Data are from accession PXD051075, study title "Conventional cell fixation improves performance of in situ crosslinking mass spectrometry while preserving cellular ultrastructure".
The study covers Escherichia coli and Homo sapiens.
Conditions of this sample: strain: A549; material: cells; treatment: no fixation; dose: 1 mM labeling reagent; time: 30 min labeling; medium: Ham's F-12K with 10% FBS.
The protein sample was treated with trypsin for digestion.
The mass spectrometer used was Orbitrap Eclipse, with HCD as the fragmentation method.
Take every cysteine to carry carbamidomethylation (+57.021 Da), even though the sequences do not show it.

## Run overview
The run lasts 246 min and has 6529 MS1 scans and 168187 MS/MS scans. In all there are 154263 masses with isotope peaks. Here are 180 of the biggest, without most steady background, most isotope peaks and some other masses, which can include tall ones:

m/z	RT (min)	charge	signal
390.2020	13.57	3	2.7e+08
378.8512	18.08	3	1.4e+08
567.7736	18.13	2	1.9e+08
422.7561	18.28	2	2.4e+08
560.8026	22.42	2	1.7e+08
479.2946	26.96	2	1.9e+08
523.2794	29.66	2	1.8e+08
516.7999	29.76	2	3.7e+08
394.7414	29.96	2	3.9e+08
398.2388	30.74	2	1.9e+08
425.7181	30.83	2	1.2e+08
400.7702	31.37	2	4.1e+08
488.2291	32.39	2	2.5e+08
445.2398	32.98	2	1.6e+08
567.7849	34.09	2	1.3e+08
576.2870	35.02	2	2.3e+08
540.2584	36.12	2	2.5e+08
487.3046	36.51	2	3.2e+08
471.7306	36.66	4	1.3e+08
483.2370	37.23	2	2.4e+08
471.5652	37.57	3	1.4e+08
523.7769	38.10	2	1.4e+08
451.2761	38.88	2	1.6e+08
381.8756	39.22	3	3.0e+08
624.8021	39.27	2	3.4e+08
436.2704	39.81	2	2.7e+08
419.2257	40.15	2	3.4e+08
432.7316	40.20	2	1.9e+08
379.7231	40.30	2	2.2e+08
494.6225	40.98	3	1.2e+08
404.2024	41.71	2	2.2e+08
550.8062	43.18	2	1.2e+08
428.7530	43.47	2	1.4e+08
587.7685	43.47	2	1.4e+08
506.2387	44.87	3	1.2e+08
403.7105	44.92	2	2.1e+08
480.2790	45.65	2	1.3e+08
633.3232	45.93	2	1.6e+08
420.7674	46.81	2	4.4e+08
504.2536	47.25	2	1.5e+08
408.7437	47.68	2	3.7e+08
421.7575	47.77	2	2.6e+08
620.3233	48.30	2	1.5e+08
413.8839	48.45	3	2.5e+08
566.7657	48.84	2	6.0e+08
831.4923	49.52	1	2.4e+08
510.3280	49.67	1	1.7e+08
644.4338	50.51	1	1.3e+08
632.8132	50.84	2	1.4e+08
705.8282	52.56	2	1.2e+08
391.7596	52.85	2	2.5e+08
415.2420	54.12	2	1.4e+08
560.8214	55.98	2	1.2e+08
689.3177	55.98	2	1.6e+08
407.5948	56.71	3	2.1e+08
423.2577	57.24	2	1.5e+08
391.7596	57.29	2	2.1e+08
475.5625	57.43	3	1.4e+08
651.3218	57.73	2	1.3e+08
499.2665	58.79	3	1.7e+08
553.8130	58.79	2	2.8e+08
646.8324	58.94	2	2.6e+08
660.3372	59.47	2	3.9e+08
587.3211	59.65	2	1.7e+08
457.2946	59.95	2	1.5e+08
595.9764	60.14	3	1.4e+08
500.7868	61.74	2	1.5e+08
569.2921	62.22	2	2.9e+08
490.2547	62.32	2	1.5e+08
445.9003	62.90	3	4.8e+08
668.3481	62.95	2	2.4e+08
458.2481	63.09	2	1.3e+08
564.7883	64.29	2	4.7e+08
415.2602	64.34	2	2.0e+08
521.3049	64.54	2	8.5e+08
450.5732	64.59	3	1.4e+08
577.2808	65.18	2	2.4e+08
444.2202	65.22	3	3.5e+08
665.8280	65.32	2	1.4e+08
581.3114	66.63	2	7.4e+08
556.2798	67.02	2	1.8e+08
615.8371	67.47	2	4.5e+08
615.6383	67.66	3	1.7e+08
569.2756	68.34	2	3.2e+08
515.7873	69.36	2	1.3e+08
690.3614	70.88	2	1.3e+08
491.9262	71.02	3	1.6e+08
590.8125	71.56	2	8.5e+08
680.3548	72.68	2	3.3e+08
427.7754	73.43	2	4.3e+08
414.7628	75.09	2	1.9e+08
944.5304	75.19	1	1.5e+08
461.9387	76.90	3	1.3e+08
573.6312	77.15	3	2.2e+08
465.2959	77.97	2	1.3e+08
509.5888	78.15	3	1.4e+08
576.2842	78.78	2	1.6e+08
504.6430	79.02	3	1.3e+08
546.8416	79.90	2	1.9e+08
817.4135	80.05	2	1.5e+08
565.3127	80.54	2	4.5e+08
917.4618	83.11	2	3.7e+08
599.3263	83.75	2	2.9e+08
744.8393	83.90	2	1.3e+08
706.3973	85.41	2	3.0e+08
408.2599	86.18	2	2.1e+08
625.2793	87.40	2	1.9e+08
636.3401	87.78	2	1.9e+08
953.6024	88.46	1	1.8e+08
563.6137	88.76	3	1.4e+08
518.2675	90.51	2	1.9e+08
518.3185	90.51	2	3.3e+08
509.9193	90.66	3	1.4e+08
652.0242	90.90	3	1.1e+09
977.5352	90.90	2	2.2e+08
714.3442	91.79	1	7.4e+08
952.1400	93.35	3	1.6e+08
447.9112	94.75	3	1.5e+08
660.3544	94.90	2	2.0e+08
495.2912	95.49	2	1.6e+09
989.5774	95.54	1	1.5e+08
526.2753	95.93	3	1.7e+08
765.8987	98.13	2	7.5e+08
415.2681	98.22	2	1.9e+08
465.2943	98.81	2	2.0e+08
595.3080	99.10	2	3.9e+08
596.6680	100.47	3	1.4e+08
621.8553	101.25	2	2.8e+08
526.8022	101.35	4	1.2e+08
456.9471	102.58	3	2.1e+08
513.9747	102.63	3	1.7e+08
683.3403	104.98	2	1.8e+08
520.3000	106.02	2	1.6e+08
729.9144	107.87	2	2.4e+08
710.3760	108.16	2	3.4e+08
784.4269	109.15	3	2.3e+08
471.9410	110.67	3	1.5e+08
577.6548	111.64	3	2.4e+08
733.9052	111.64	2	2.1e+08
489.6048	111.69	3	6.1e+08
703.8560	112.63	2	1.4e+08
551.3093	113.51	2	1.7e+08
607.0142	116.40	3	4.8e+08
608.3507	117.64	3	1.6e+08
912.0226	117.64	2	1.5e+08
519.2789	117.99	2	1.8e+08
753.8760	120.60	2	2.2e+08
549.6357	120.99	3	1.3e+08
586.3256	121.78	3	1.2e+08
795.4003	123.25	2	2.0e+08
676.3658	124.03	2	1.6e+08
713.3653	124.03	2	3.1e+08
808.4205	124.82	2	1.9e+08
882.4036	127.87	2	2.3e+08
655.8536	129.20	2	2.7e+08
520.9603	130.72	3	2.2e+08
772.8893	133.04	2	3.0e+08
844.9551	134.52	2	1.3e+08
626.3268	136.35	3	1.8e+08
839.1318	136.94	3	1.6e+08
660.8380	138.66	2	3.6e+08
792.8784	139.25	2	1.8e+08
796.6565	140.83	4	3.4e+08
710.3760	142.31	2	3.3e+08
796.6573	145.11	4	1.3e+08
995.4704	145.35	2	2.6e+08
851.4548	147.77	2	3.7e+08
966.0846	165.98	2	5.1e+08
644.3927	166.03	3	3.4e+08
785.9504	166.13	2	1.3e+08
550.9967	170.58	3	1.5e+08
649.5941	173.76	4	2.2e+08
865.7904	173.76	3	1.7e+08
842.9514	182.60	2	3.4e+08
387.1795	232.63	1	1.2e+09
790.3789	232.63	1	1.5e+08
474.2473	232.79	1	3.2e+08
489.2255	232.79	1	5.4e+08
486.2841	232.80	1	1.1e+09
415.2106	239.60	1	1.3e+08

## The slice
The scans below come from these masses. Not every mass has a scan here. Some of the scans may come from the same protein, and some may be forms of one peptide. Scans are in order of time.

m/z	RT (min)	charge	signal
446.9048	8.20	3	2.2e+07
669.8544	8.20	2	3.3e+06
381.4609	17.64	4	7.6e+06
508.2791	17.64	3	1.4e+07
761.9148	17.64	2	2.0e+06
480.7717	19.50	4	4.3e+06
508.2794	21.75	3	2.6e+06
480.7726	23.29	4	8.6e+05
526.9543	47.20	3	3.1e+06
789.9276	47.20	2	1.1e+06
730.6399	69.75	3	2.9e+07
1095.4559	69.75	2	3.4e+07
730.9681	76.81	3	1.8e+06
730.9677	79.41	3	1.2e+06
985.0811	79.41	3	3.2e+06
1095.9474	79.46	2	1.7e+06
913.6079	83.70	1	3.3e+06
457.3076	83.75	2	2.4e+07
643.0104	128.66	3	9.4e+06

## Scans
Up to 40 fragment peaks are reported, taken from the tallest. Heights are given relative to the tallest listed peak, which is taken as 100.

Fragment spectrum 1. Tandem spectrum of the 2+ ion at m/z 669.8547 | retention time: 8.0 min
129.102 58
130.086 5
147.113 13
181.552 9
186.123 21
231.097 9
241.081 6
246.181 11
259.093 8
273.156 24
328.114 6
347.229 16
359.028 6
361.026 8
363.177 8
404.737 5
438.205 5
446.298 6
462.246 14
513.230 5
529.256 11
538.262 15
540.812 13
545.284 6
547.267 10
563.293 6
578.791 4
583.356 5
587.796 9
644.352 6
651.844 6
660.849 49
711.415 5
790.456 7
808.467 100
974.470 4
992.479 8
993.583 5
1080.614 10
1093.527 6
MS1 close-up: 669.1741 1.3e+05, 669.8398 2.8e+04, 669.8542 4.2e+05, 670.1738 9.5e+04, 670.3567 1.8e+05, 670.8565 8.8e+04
Peak annotations: y1-H2O = 129.10, y1-NH3 = 130.09, y1 = 147.11, int(GK) = 186.12, a2 = 231.10, b2-H2O = 241.08, y2 = 246.18, b2 = 259.09, int(SGK) = 273.16, b3-H2O = 328.11, y3 = 347.23, int(PGAH) = 363.18, y8²⁺ = 404.74, b9-H2O²⁺ = 438.21, y4 = 446.30, int(PGAHV) = 462.25, b5-H2O = 513.23, b11-H2O²⁺ = 538.26, y11²⁺ = 540.81, b11²⁺ = 547.27, int(PGAHVT) = 563.29, y5 = 583.36, b12-H2O²⁺ = 587.80, p-H2O²⁺ = 660.85, y7 = 711.42, y8-H2O = 790.46, y8 = 808.47, b10-H2O = 974.47, b10 = 992.48, y10 = 993.58, y11 = 1080.61, b11 = 1093.53
Hits:
1. EESGKPGAHVTVK	99%
From: Heterogeneous nuclear ribonucleoproteins A2/B1 (HNRNPA2B1, P22626)

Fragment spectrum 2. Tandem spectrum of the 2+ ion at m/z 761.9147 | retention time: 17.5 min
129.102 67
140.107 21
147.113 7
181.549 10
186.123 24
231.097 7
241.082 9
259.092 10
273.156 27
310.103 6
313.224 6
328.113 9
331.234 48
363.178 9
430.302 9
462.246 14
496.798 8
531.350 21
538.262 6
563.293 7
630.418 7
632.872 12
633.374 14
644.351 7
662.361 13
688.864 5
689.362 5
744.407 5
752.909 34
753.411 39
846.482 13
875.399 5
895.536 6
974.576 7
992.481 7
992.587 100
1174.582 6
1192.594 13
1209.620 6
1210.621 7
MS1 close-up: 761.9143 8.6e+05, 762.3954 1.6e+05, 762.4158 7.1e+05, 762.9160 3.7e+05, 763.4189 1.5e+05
Compared with scan 1, the neutral mass is about 184.12 Da heavier. Shared peaks include scan 1's b2, b10 and y1. Shifted by that mass: scan 1's y2 to 430.30 (y3 here), y3 to 531.35 (y4 here), y4 to 630.42 (y5 here), y7 to 895.54 (y8 here), y8 to 992.59 (y9 here).
Peak annotations: y1-H2O = 129.10, y1 = 147.11, int(GK) = 186.12, a2 = 231.10, b2-H2O = 241.08, b2 = 259.09, int(SGK) = 273.16, y2-H2O = 313.22, b3-H2O = 328.11, y2 = 331.23, int(PGAH) = 363.18, y3 = 430.30, int(PGAHV) = 462.25, y9²⁺ = 496.80, y4 = 531.35, b11-H2O²⁺ = 538.26, int(PGAHVT) = 563.29, y5 = 630.42, y12²⁺ = 632.87, y12²⁺ 13C = 633.37, b13²⁺ = 688.86, b13²⁺ 13C = 689.36, p-H2O²⁺ = 752.91, p-H2O²⁺ 13C = 753.41, b9-H2O = 875.40, y8 = 895.54, y9-H2O = 974.58, b10 = 992.48, y9 = 992.59, b12-H2O = 1174.58, b12 = 1192.59
Hits:
1. EESGKPGAHVTVK(+56.03)K	90%
From: Heterogeneous nuclear ribonucleoproteins A2/B1 (HNRNPA2B1, P22626)

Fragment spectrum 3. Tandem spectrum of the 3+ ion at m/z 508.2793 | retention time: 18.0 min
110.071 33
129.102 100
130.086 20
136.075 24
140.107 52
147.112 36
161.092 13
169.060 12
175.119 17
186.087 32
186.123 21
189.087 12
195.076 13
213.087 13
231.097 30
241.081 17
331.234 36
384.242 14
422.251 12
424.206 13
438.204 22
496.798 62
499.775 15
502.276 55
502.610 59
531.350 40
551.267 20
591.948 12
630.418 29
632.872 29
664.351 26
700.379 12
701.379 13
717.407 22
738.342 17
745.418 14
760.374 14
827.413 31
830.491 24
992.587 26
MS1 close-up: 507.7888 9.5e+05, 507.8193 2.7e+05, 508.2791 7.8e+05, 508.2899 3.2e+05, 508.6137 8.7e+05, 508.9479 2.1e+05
The same neutral mass as scan 2, in a different charge state and at about the same time. Recurring here: scan 2's y1, y2, y4, y5, y9, y9²⁺ and y12²⁺.
Peak annotations: H immonium = 110.07, y1-H2O = 129.10, y1-NH3 = 130.09, y1 = 147.11, int(GK) = 186.12, a2 = 231.10, b2-H2O = 241.08, y2 = 331.23, y6²⁺ = 384.24, y12³⁺ = 422.25, b9-H2O²⁺ = 438.20, y9²⁺ = 496.80, p-H2O³⁺ = 502.28, p-H2O³⁺ 13C = 502.61, y4 = 531.35, y5 = 630.42, y12²⁺ = 632.87, b8-H2O = 738.34, y9 = 992.59
Hits:
1. EESGKPGAHVTVK(+56.03)K	90%
From: Heterogeneous nuclear ribonucleoproteins A2/B1 (HNRNPA2B1, P22626)

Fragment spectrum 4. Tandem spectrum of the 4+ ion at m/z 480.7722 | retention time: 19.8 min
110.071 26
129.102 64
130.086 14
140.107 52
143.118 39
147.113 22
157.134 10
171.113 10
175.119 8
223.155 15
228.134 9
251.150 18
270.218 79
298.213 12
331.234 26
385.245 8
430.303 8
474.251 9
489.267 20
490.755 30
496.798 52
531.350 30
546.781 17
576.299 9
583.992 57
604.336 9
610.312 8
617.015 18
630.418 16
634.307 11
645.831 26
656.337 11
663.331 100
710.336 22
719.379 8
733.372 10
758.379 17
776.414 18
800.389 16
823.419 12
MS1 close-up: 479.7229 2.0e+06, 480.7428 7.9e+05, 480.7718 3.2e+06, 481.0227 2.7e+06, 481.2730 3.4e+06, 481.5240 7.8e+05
Against scan 3, the neutral mass is about 397.24 Da heavier. The peaks in common include scan 3's y1, y2, y4, y5 and y9²⁺.
Peak annotations: H immonium = 110.07, y1-H2O = 129.10, y1-NH3 = 130.09, a2 = 143.12, y1 = 147.11, b2 = 171.11, y2 = 331.23, int(TVK(+56.03)) = 385.25, y3 = 430.30, y9²⁺ = 496.80, y4 = 531.35, y16³⁺ = 583.99, y17³⁺ = 617.02, y5 = 630.42, b13²⁺ = 645.83, b6 = 656.34, b8 = 800.39
Hits:
1. AVAREESGKPGAHVTVK(+56.03)K	90%
From: Heterogeneous nuclear ribonucleoproteins A2/B1 (HNRNPA2B1, P22626)

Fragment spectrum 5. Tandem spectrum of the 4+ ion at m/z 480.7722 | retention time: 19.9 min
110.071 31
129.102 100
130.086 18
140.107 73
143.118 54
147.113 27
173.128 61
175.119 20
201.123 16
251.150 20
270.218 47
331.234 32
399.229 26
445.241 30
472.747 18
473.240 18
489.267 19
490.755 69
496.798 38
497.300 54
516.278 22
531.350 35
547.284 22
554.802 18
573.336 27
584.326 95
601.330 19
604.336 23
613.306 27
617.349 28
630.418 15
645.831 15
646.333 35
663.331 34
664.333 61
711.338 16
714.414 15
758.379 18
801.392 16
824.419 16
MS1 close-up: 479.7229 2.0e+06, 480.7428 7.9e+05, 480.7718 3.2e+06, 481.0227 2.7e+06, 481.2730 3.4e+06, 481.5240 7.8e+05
Peak annotations: H immonium = 110.07, y1-H2O = 129.10, y1-NH3 = 130.09, a2 = 143.12, y1 = 147.11, y2 = 331.23, y9²⁺ = 496.80, y4 = 531.35, y5 = 630.42, b13²⁺ = 645.83
Hits:
1. AVAREESGKPGAHVTVK(+56.03)K	40%
2. other	60%
From: Heterogeneous nuclear ribonucleoproteins A2/B1 (HNRNPA2B1, P22626), if the peptide is right

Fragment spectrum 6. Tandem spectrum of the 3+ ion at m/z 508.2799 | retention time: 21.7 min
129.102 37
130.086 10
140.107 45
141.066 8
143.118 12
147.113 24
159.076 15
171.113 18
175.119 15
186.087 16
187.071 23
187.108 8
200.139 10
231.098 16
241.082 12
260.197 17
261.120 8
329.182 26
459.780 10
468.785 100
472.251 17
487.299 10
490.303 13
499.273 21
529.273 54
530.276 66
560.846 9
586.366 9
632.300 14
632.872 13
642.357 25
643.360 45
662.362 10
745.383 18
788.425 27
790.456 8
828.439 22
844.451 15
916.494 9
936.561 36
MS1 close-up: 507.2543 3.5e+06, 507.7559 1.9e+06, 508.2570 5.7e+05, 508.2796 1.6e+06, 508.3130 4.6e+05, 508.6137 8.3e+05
Peak annotations: y1-H2O = 129.10, y1-NH3 = 130.09, y1 = 147.11, a2 = 231.10, b2-H2O = 241.08, int(SGK(+56.03)) = 329.18, y9-H2O²⁺ = 459.78, y9²⁺ = 468.79, y10²⁺ = 560.85, y12²⁺ = 632.87, y9 = 936.56
Hits:
1. EESGK(+56.03)PGAHVTVKK	40%
2. other	60%
From: Heterogeneous nuclear ribonucleoproteins A2/B1 (HNRNPA2B1, P22626), if the peptide is right

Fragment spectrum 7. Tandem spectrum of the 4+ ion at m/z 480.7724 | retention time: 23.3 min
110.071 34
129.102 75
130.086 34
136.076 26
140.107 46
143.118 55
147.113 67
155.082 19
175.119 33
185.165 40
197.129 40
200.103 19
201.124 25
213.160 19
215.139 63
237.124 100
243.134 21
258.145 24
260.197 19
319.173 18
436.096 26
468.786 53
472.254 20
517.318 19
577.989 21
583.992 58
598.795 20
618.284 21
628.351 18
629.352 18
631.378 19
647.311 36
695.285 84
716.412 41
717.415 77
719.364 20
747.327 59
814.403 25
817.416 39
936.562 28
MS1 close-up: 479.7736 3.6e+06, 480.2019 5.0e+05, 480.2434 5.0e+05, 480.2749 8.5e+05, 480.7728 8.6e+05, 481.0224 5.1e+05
Peak annotations: H immonium = 110.07, y1-H2O = 129.10, y1-NH3 = 130.09, a2 = 143.12, y1 = 147.11, y9²⁺ = 468.79, y16³⁺ = 583.99, y9 = 936.56
Hits:
1. AVAREESGK(+56.03)PGAHVTVKK	25%
2. other	75%
From: Heterogeneous nuclear ribonucleoproteins A2/B1 (HNRNPA2B1, P22626), if the peptide is right

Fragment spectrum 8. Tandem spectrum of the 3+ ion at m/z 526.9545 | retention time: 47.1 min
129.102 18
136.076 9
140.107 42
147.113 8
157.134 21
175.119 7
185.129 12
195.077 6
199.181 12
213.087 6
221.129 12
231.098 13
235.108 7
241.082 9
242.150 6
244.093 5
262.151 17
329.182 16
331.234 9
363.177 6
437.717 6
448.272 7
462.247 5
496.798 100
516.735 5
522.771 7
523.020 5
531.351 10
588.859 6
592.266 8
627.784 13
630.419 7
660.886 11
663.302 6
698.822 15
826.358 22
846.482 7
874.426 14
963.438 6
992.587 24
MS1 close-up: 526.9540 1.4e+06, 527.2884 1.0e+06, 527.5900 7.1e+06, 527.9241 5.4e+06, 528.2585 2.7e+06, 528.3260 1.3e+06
Against scan 3, the neutral mass is about 56.03 Da heavier. Shared peaks include scan 3's y1, y2, y4, y5, y9 and y9²⁺. Shifted by that mass, divided by the ion's charge: that scan's y12²⁺ to 660.89.
Peak annotations: y1-H2O = 129.10, y1 = 147.11, a2 = 231.10, b2-H2O = 241.08, int(SGK(+56.03)) = 329.18, y2 = 331.23, int(PGAH) = 363.18, y8²⁺ = 448.27, int(PGAHV) = 462.25, y9²⁺ = 496.80, y4 = 531.35, y10²⁺ = 588.86, y5 = 630.42, y12²⁺ = 660.89, y9 = 992.59
Hits:
1. EESGK(+56.03)PGAHVTVK(+56.03)K	90%
From: Heterogeneous nuclear ribonucleoproteins A2/B1 (HNRNPA2B1, P22626)

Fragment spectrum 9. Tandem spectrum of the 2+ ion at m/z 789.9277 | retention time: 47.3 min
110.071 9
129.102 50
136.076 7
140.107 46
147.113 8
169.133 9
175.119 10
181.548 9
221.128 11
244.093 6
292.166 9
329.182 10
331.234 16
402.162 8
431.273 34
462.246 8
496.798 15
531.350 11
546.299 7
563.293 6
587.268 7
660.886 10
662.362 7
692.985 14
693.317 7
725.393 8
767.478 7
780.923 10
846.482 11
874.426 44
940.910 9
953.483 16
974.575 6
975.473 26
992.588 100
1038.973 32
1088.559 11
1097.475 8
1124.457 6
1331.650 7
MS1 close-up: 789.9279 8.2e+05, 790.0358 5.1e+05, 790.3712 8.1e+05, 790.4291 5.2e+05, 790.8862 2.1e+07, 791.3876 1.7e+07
Same neutral mass as scan 8, at another charge and at about the same time. Shared peaks include scan 8's y1, y2, y4, y9, y9²⁺ and y12²⁺.
Peak annotations: H immonium = 110.07, y1-H2O = 129.10, y1 = 147.11, int(SGK(+56.03)) = 329.18, y2 = 331.23, int(PGAHV) = 462.25, y9²⁺ = 496.80, y4 = 531.35, int(PGAHVT) = 563.29, b5 = 587.27, y12²⁺ = 660.89, y6 = 767.48, p-H2O²⁺ = 780.92, y9-H2O = 974.58, y9 = 992.59
Hits:
1. EESGK(+56.03)PGAHVTVK(+56.03)K	85%
2. other	15%
From: Heterogeneous nuclear ribonucleoproteins A2/B1 (HNRNPA2B1, P22626)

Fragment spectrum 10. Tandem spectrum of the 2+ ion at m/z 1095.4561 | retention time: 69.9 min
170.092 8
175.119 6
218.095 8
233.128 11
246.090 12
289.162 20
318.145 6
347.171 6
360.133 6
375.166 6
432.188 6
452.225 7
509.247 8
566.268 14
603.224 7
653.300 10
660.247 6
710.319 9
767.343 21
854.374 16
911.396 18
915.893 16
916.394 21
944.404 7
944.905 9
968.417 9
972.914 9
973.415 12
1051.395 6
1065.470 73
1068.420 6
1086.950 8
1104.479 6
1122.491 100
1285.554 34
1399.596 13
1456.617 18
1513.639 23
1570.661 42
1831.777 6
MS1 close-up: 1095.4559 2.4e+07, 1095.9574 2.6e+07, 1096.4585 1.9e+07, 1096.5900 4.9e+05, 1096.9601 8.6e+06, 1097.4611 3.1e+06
Peak annotations: y1 = 175.12, a2 = 218.10, b2 = 246.09, y3 = 289.16, int(GPY) = 318.15, b4 = 360.13, int(GGPY) = 375.17, int(NYGP) = 432.19, y4 = 452.23, y5 = 509.25, y6 = 566.27, b6-NH3 = 603.22, y7 = 653.30, b7-NH3 = 660.25, y8 = 710.32, y9 = 767.34, y10 = 854.37, y11 = 911.40, y21²⁺ = 915.89, y21²⁺ 13C = 916.39, y22²⁺ = 944.40, y22²⁺ 13C = 944.91, y12 = 968.42, y23²⁺ = 972.91, y23²⁺ 13C = 973.42, b11-NH3 = 1051.40, y13 = 1065.47, b11 = 1068.42, p-NH3²⁺ = 1086.95, y14-H2O = 1104.48, y14 = 1122.49, y15 = 1285.55, y16 = 1399.60, y17 = 1456.62, y18 = 1513.64, y19 = 1570.66
Hits:
1. NMGGPYGGGNYGPGGSGGSGGYGGR	99%
From: Heterogeneous nuclear ribonucleoproteins A2/B1 (HNRNPA2B1, P22626)

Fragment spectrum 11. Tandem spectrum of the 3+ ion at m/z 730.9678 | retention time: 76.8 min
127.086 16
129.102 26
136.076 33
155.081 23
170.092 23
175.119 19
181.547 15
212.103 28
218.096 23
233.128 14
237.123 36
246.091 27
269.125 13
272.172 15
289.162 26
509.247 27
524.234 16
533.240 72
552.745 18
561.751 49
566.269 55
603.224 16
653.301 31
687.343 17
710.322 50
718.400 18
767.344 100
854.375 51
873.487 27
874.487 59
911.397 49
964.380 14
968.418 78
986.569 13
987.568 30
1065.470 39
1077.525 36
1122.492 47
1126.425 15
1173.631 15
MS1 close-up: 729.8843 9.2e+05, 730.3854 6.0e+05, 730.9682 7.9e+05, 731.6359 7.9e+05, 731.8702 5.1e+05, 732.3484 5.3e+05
Against scan 10, the neutral mass is about 0.98 Da heavier. Shared peaks include that scan's y7, y8, y9, y10, y11, y12, y13 and y14.
Peak annotations: int(GP-CO) = 127.09, Y immonium = 136.08, int(GP) = 155.08, y1 = 175.12, int(GGP) = 212.10, a2 = 218.10, b2 = 246.09, int(GPGG) = 269.13, y3 = 289.16, y5 = 509.25, y13-H2O²⁺ = 524.23, y13²⁺ = 533.24, y14-H2O²⁺ = 552.75, y14²⁺ = 561.75, y6 = 566.27, b6-NH3 = 603.22, y7 = 653.30, y8 = 710.32, y9 = 767.34, y10 = 854.38, y11 = 911.40, y12 = 968.42, y13 = 1065.47, y14 = 1122.49, b12 = 1126.43
Hits:
1. NMGGPYGGGN(+0.98)YGPGGSGGSGGYGGR	70%
2. N(+0.98)MGGPYGGGNYGPGGSGGSGGYGGR	10%
3. other	20%
From: Heterogeneous nuclear ribonucleoproteins A2/B1 (HNRNPA2B1, P22626), if the peptide is right

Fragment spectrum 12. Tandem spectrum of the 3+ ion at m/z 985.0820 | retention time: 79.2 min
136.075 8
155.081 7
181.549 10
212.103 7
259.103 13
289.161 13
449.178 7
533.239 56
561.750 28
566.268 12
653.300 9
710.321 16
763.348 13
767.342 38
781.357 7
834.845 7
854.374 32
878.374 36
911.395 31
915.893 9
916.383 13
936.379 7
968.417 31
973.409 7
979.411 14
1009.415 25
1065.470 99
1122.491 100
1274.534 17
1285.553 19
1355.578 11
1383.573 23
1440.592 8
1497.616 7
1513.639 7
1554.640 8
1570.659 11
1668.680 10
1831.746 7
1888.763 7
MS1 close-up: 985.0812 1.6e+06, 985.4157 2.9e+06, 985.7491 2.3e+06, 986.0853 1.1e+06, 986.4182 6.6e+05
Against scan 10, the neutral mass is about 763.33 Da heavier. Shared peaks include that scan's y11, y12, y13, y14, y15, y18, y19 and y21²⁺. Moved by the same mass: that scan's b2 to 1009.42 (b10 here), b11 to 1831.75 (b19 here).
Peak annotations: Y immonium = 136.08, int(GP) = 155.08, int(GGP) = 212.10, b3 = 259.10, y3 = 289.16, y13²⁺ = 533.24, y14²⁺ = 561.75, y6 = 566.27, y7 = 653.30, y8 = 710.32, b8 = 763.35, y9 = 767.34, b18²⁺ = 834.85, y10 = 854.37, b9 = 878.37, y11 = 911.40, y21²⁺ = 915.89, b19²⁺ = 916.38, b20-NH3²⁺ = 936.38, y12 = 968.42, p-NH3³⁺ = 979.41, b10 = 1009.42, y13 = 1065.47, y14 = 1122.49, y29²⁺ = 1274.53, y15 = 1285.55, a14 = 1355.58, b14 = 1383.57, b15 = 1440.59, b16 = 1497.62, y18 = 1513.64, b17 = 1554.64, y19 = 1570.66, b18 = 1668.68, b19 = 1831.75, b20 = 1888.76
Hits:
1. SGNFGGSRN(+0.98)MGGPYGGGNYGPGGSGGSGGYGGR	90%
From: Heterogeneous nuclear ribonucleoproteins A2/B1 (HNRNPA2B1, P22626)

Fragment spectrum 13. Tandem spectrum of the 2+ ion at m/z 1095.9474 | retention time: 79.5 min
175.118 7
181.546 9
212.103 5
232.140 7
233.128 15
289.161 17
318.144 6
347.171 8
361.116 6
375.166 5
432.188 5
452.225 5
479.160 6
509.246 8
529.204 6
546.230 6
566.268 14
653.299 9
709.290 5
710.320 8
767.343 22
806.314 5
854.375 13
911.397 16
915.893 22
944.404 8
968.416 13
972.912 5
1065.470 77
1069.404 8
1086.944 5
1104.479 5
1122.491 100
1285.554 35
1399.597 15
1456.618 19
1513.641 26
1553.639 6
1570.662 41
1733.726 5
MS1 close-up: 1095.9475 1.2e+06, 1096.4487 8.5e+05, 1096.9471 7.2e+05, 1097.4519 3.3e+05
Against scan 10, the neutral mass is about 0.98 Da heavier. The peaks in common include scan 10's y15, y16, y17, y18, y19, y21²⁺, y22²⁺ and y23²⁺. Moved by the same mass: that scan's b4 to 361.12, b11 to 1069.40.
Peak annotations: y1 = 175.12, int(GGP) = 212.10, y2 = 232.14, y3 = 289.16, int(GPY) = 318.14, b4 = 361.12, int(GGPY) = 375.17, int(NYGP) = 432.19, y4 = 452.23, y5 = 509.25, int(PYGGGN) = 546.23, y6 = 566.27, y7 = 653.30, y8 = 710.32, y9 = 767.34, y10 = 854.38, y11 = 911.40, y21²⁺ = 915.89, y22²⁺ = 944.40, y12 = 968.42, y23²⁺ = 972.91, y13 = 1065.47, b11 = 1069.40, p-H2O²⁺ = 1086.94, y14-H2O = 1104.48, y14 = 1122.49, y15 = 1285.55, y16 = 1399.60, y17 = 1456.62, y18 = 1513.64, y19-NH3 = 1553.64, y19 = 1570.66, y20 = 1733.73
Hits:
1. N(+0.98)MGGPYGGGNYGPGGSGGSGGYGGR	98%
From: Heterogeneous nuclear ribonucleoproteins A2/B1 (HNRNPA2B1, P22626)

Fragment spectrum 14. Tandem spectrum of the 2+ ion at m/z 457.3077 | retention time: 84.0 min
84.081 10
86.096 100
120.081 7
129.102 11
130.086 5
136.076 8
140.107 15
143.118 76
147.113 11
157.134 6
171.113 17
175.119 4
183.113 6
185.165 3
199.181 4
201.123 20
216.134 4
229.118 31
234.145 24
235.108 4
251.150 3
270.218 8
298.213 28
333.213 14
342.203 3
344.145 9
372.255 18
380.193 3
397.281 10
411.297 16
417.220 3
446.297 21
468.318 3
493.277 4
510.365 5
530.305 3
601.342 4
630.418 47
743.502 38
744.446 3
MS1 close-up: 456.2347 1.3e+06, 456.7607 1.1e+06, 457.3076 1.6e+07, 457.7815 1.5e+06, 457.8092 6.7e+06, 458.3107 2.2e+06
Peak annotations: K-NH3 immonium = 84.08, L/I immonium = 86.10, y1-H2O = 129.10, y1-NH3 = 130.09, a2 = 143.12, y1 = 147.11, b2 = 171.11, int(IS-H2O) = 183.11, int(IS) = 201.12, y2-H2O = 216.13, y2 = 234.15, y7²⁺ = 372.26, b4 = 397.28, b5 = 510.37, y6 = 630.42, y7 = 743.50
Hits:
1. IGILIGISK	98%
From: Interleukin-1 receptor-associated kinase 3 (IRAK3, Q9Y616)
Probable second peptide in the scan: HLEIIYAINQR [z=3] - y1 = 175.12, b2 = 251.15, b3 = 380.19, y3 = 417.22, b4 = 493.28, y4 = 530.31, y5 = 601.34

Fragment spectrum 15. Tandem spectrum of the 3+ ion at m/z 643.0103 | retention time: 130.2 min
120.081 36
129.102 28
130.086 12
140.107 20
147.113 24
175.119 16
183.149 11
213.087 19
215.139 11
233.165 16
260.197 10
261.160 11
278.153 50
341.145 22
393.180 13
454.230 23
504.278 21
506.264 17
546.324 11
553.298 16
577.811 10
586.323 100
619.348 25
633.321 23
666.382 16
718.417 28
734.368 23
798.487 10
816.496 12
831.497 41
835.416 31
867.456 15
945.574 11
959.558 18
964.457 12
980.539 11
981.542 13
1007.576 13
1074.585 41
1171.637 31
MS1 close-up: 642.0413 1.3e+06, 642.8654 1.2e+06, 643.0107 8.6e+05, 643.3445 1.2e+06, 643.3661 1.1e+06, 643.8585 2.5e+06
Peak annotations: F immonium = 120.08, y1 = 175.12, y4 = 504.28, y5 = 633.32, y6 = 734.37, b8-H2O = 798.49, b8 = 816.50, y7 = 835.42, y8 = 964.46
Hits:
1. KLFIGGLSFETTEESLR	90%
From: Heterogeneous nuclear ribonucleoproteins A2/B1 (HNRNPA2B1, P22626)
Probable second peptide in the scan: IPDQLVILDMK [z=2] - y1 = 147.11, y2 = 278.15, y3 = 393.18, b4 = 454.23, y4 = 506.26, y5 = 619.35, b6 = 666.38, y6 = 718.42, y7 = 831.50, y8 = 959.56, b9 = 1007.58, y9 = 1074.59, y10 = 1171.64

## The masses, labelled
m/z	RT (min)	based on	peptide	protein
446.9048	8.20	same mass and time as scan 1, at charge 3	EESGKPGAHVTVK	HNRNPA2B1
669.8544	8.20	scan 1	EESGKPGAHVTVK	HNRNPA2B1
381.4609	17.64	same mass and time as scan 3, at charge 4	EESGKPGAHVTVK(+56.03)K	HNRNPA2B1
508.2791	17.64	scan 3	EESGKPGAHVTVK(+56.03)K	HNRNPA2B1
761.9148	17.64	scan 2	EESGKPGAHVTVK(+56.03)K	HNRNPA2B1
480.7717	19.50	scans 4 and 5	AVAREESGKPGAHVTVK(+56.03)K	HNRNPA2B1
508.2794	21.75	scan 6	EESGK(+56.03)PGAHVTVKK (only a guess)	HNRNPA2B1, if the peptide is right
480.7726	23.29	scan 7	AVAREESGK(+56.03)PGAHVTVKK (only a guess)	HNRNPA2B1, if the peptide is right
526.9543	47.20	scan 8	EESGK(+56.03)PGAHVTVK(+56.03)K	HNRNPA2B1
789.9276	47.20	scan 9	EESGK(+56.03)PGAHVTVK(+56.03)K	HNRNPA2B1
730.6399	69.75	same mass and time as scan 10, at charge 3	NMGGPYGGGNYGPGGSGGSGGYGGR	HNRNPA2B1
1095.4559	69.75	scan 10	NMGGPYGGGNYGPGGSGGSGGYGGR	HNRNPA2B1
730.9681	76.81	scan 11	NMGGPYGGGN(+0.98)YGPGGSGGSGGYGGR (uncertain)	HNRNPA2B1, if the peptide is right
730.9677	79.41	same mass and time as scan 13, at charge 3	N(+0.98)MGGPYGGGNYGPGGSGGSGGYGGR	HNRNPA2B1
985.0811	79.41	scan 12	SGNFGGSRN(+0.98)MGGPYGGGNYGPGGSGGSGGYGGR	HNRNPA2B1
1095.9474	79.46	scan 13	N(+0.98)MGGPYGGGNYGPGGSGGSGGYGGR	HNRNPA2B1
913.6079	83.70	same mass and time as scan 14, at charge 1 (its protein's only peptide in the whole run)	IGILIGISK	IRAK3 (rests on one peptide)
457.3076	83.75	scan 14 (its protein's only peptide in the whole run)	IGILIGISK	IRAK3 (rests on one peptide)
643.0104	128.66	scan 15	KLFIGGLSFETTEESLR	HNRNPA2B1

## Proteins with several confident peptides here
- Scans 1, 2, 3, 4, 8, 9, 10, 12, 13 and 15: 6 peptides of Heterogeneous nuclear ribonucleoproteins A2/B1 (HNRNPA2B1, P22626). These scans cover residues 22-38, 96-113 and 318-350 of its 353 residues. Scans 5, 6, 7 and 11 may belong here too.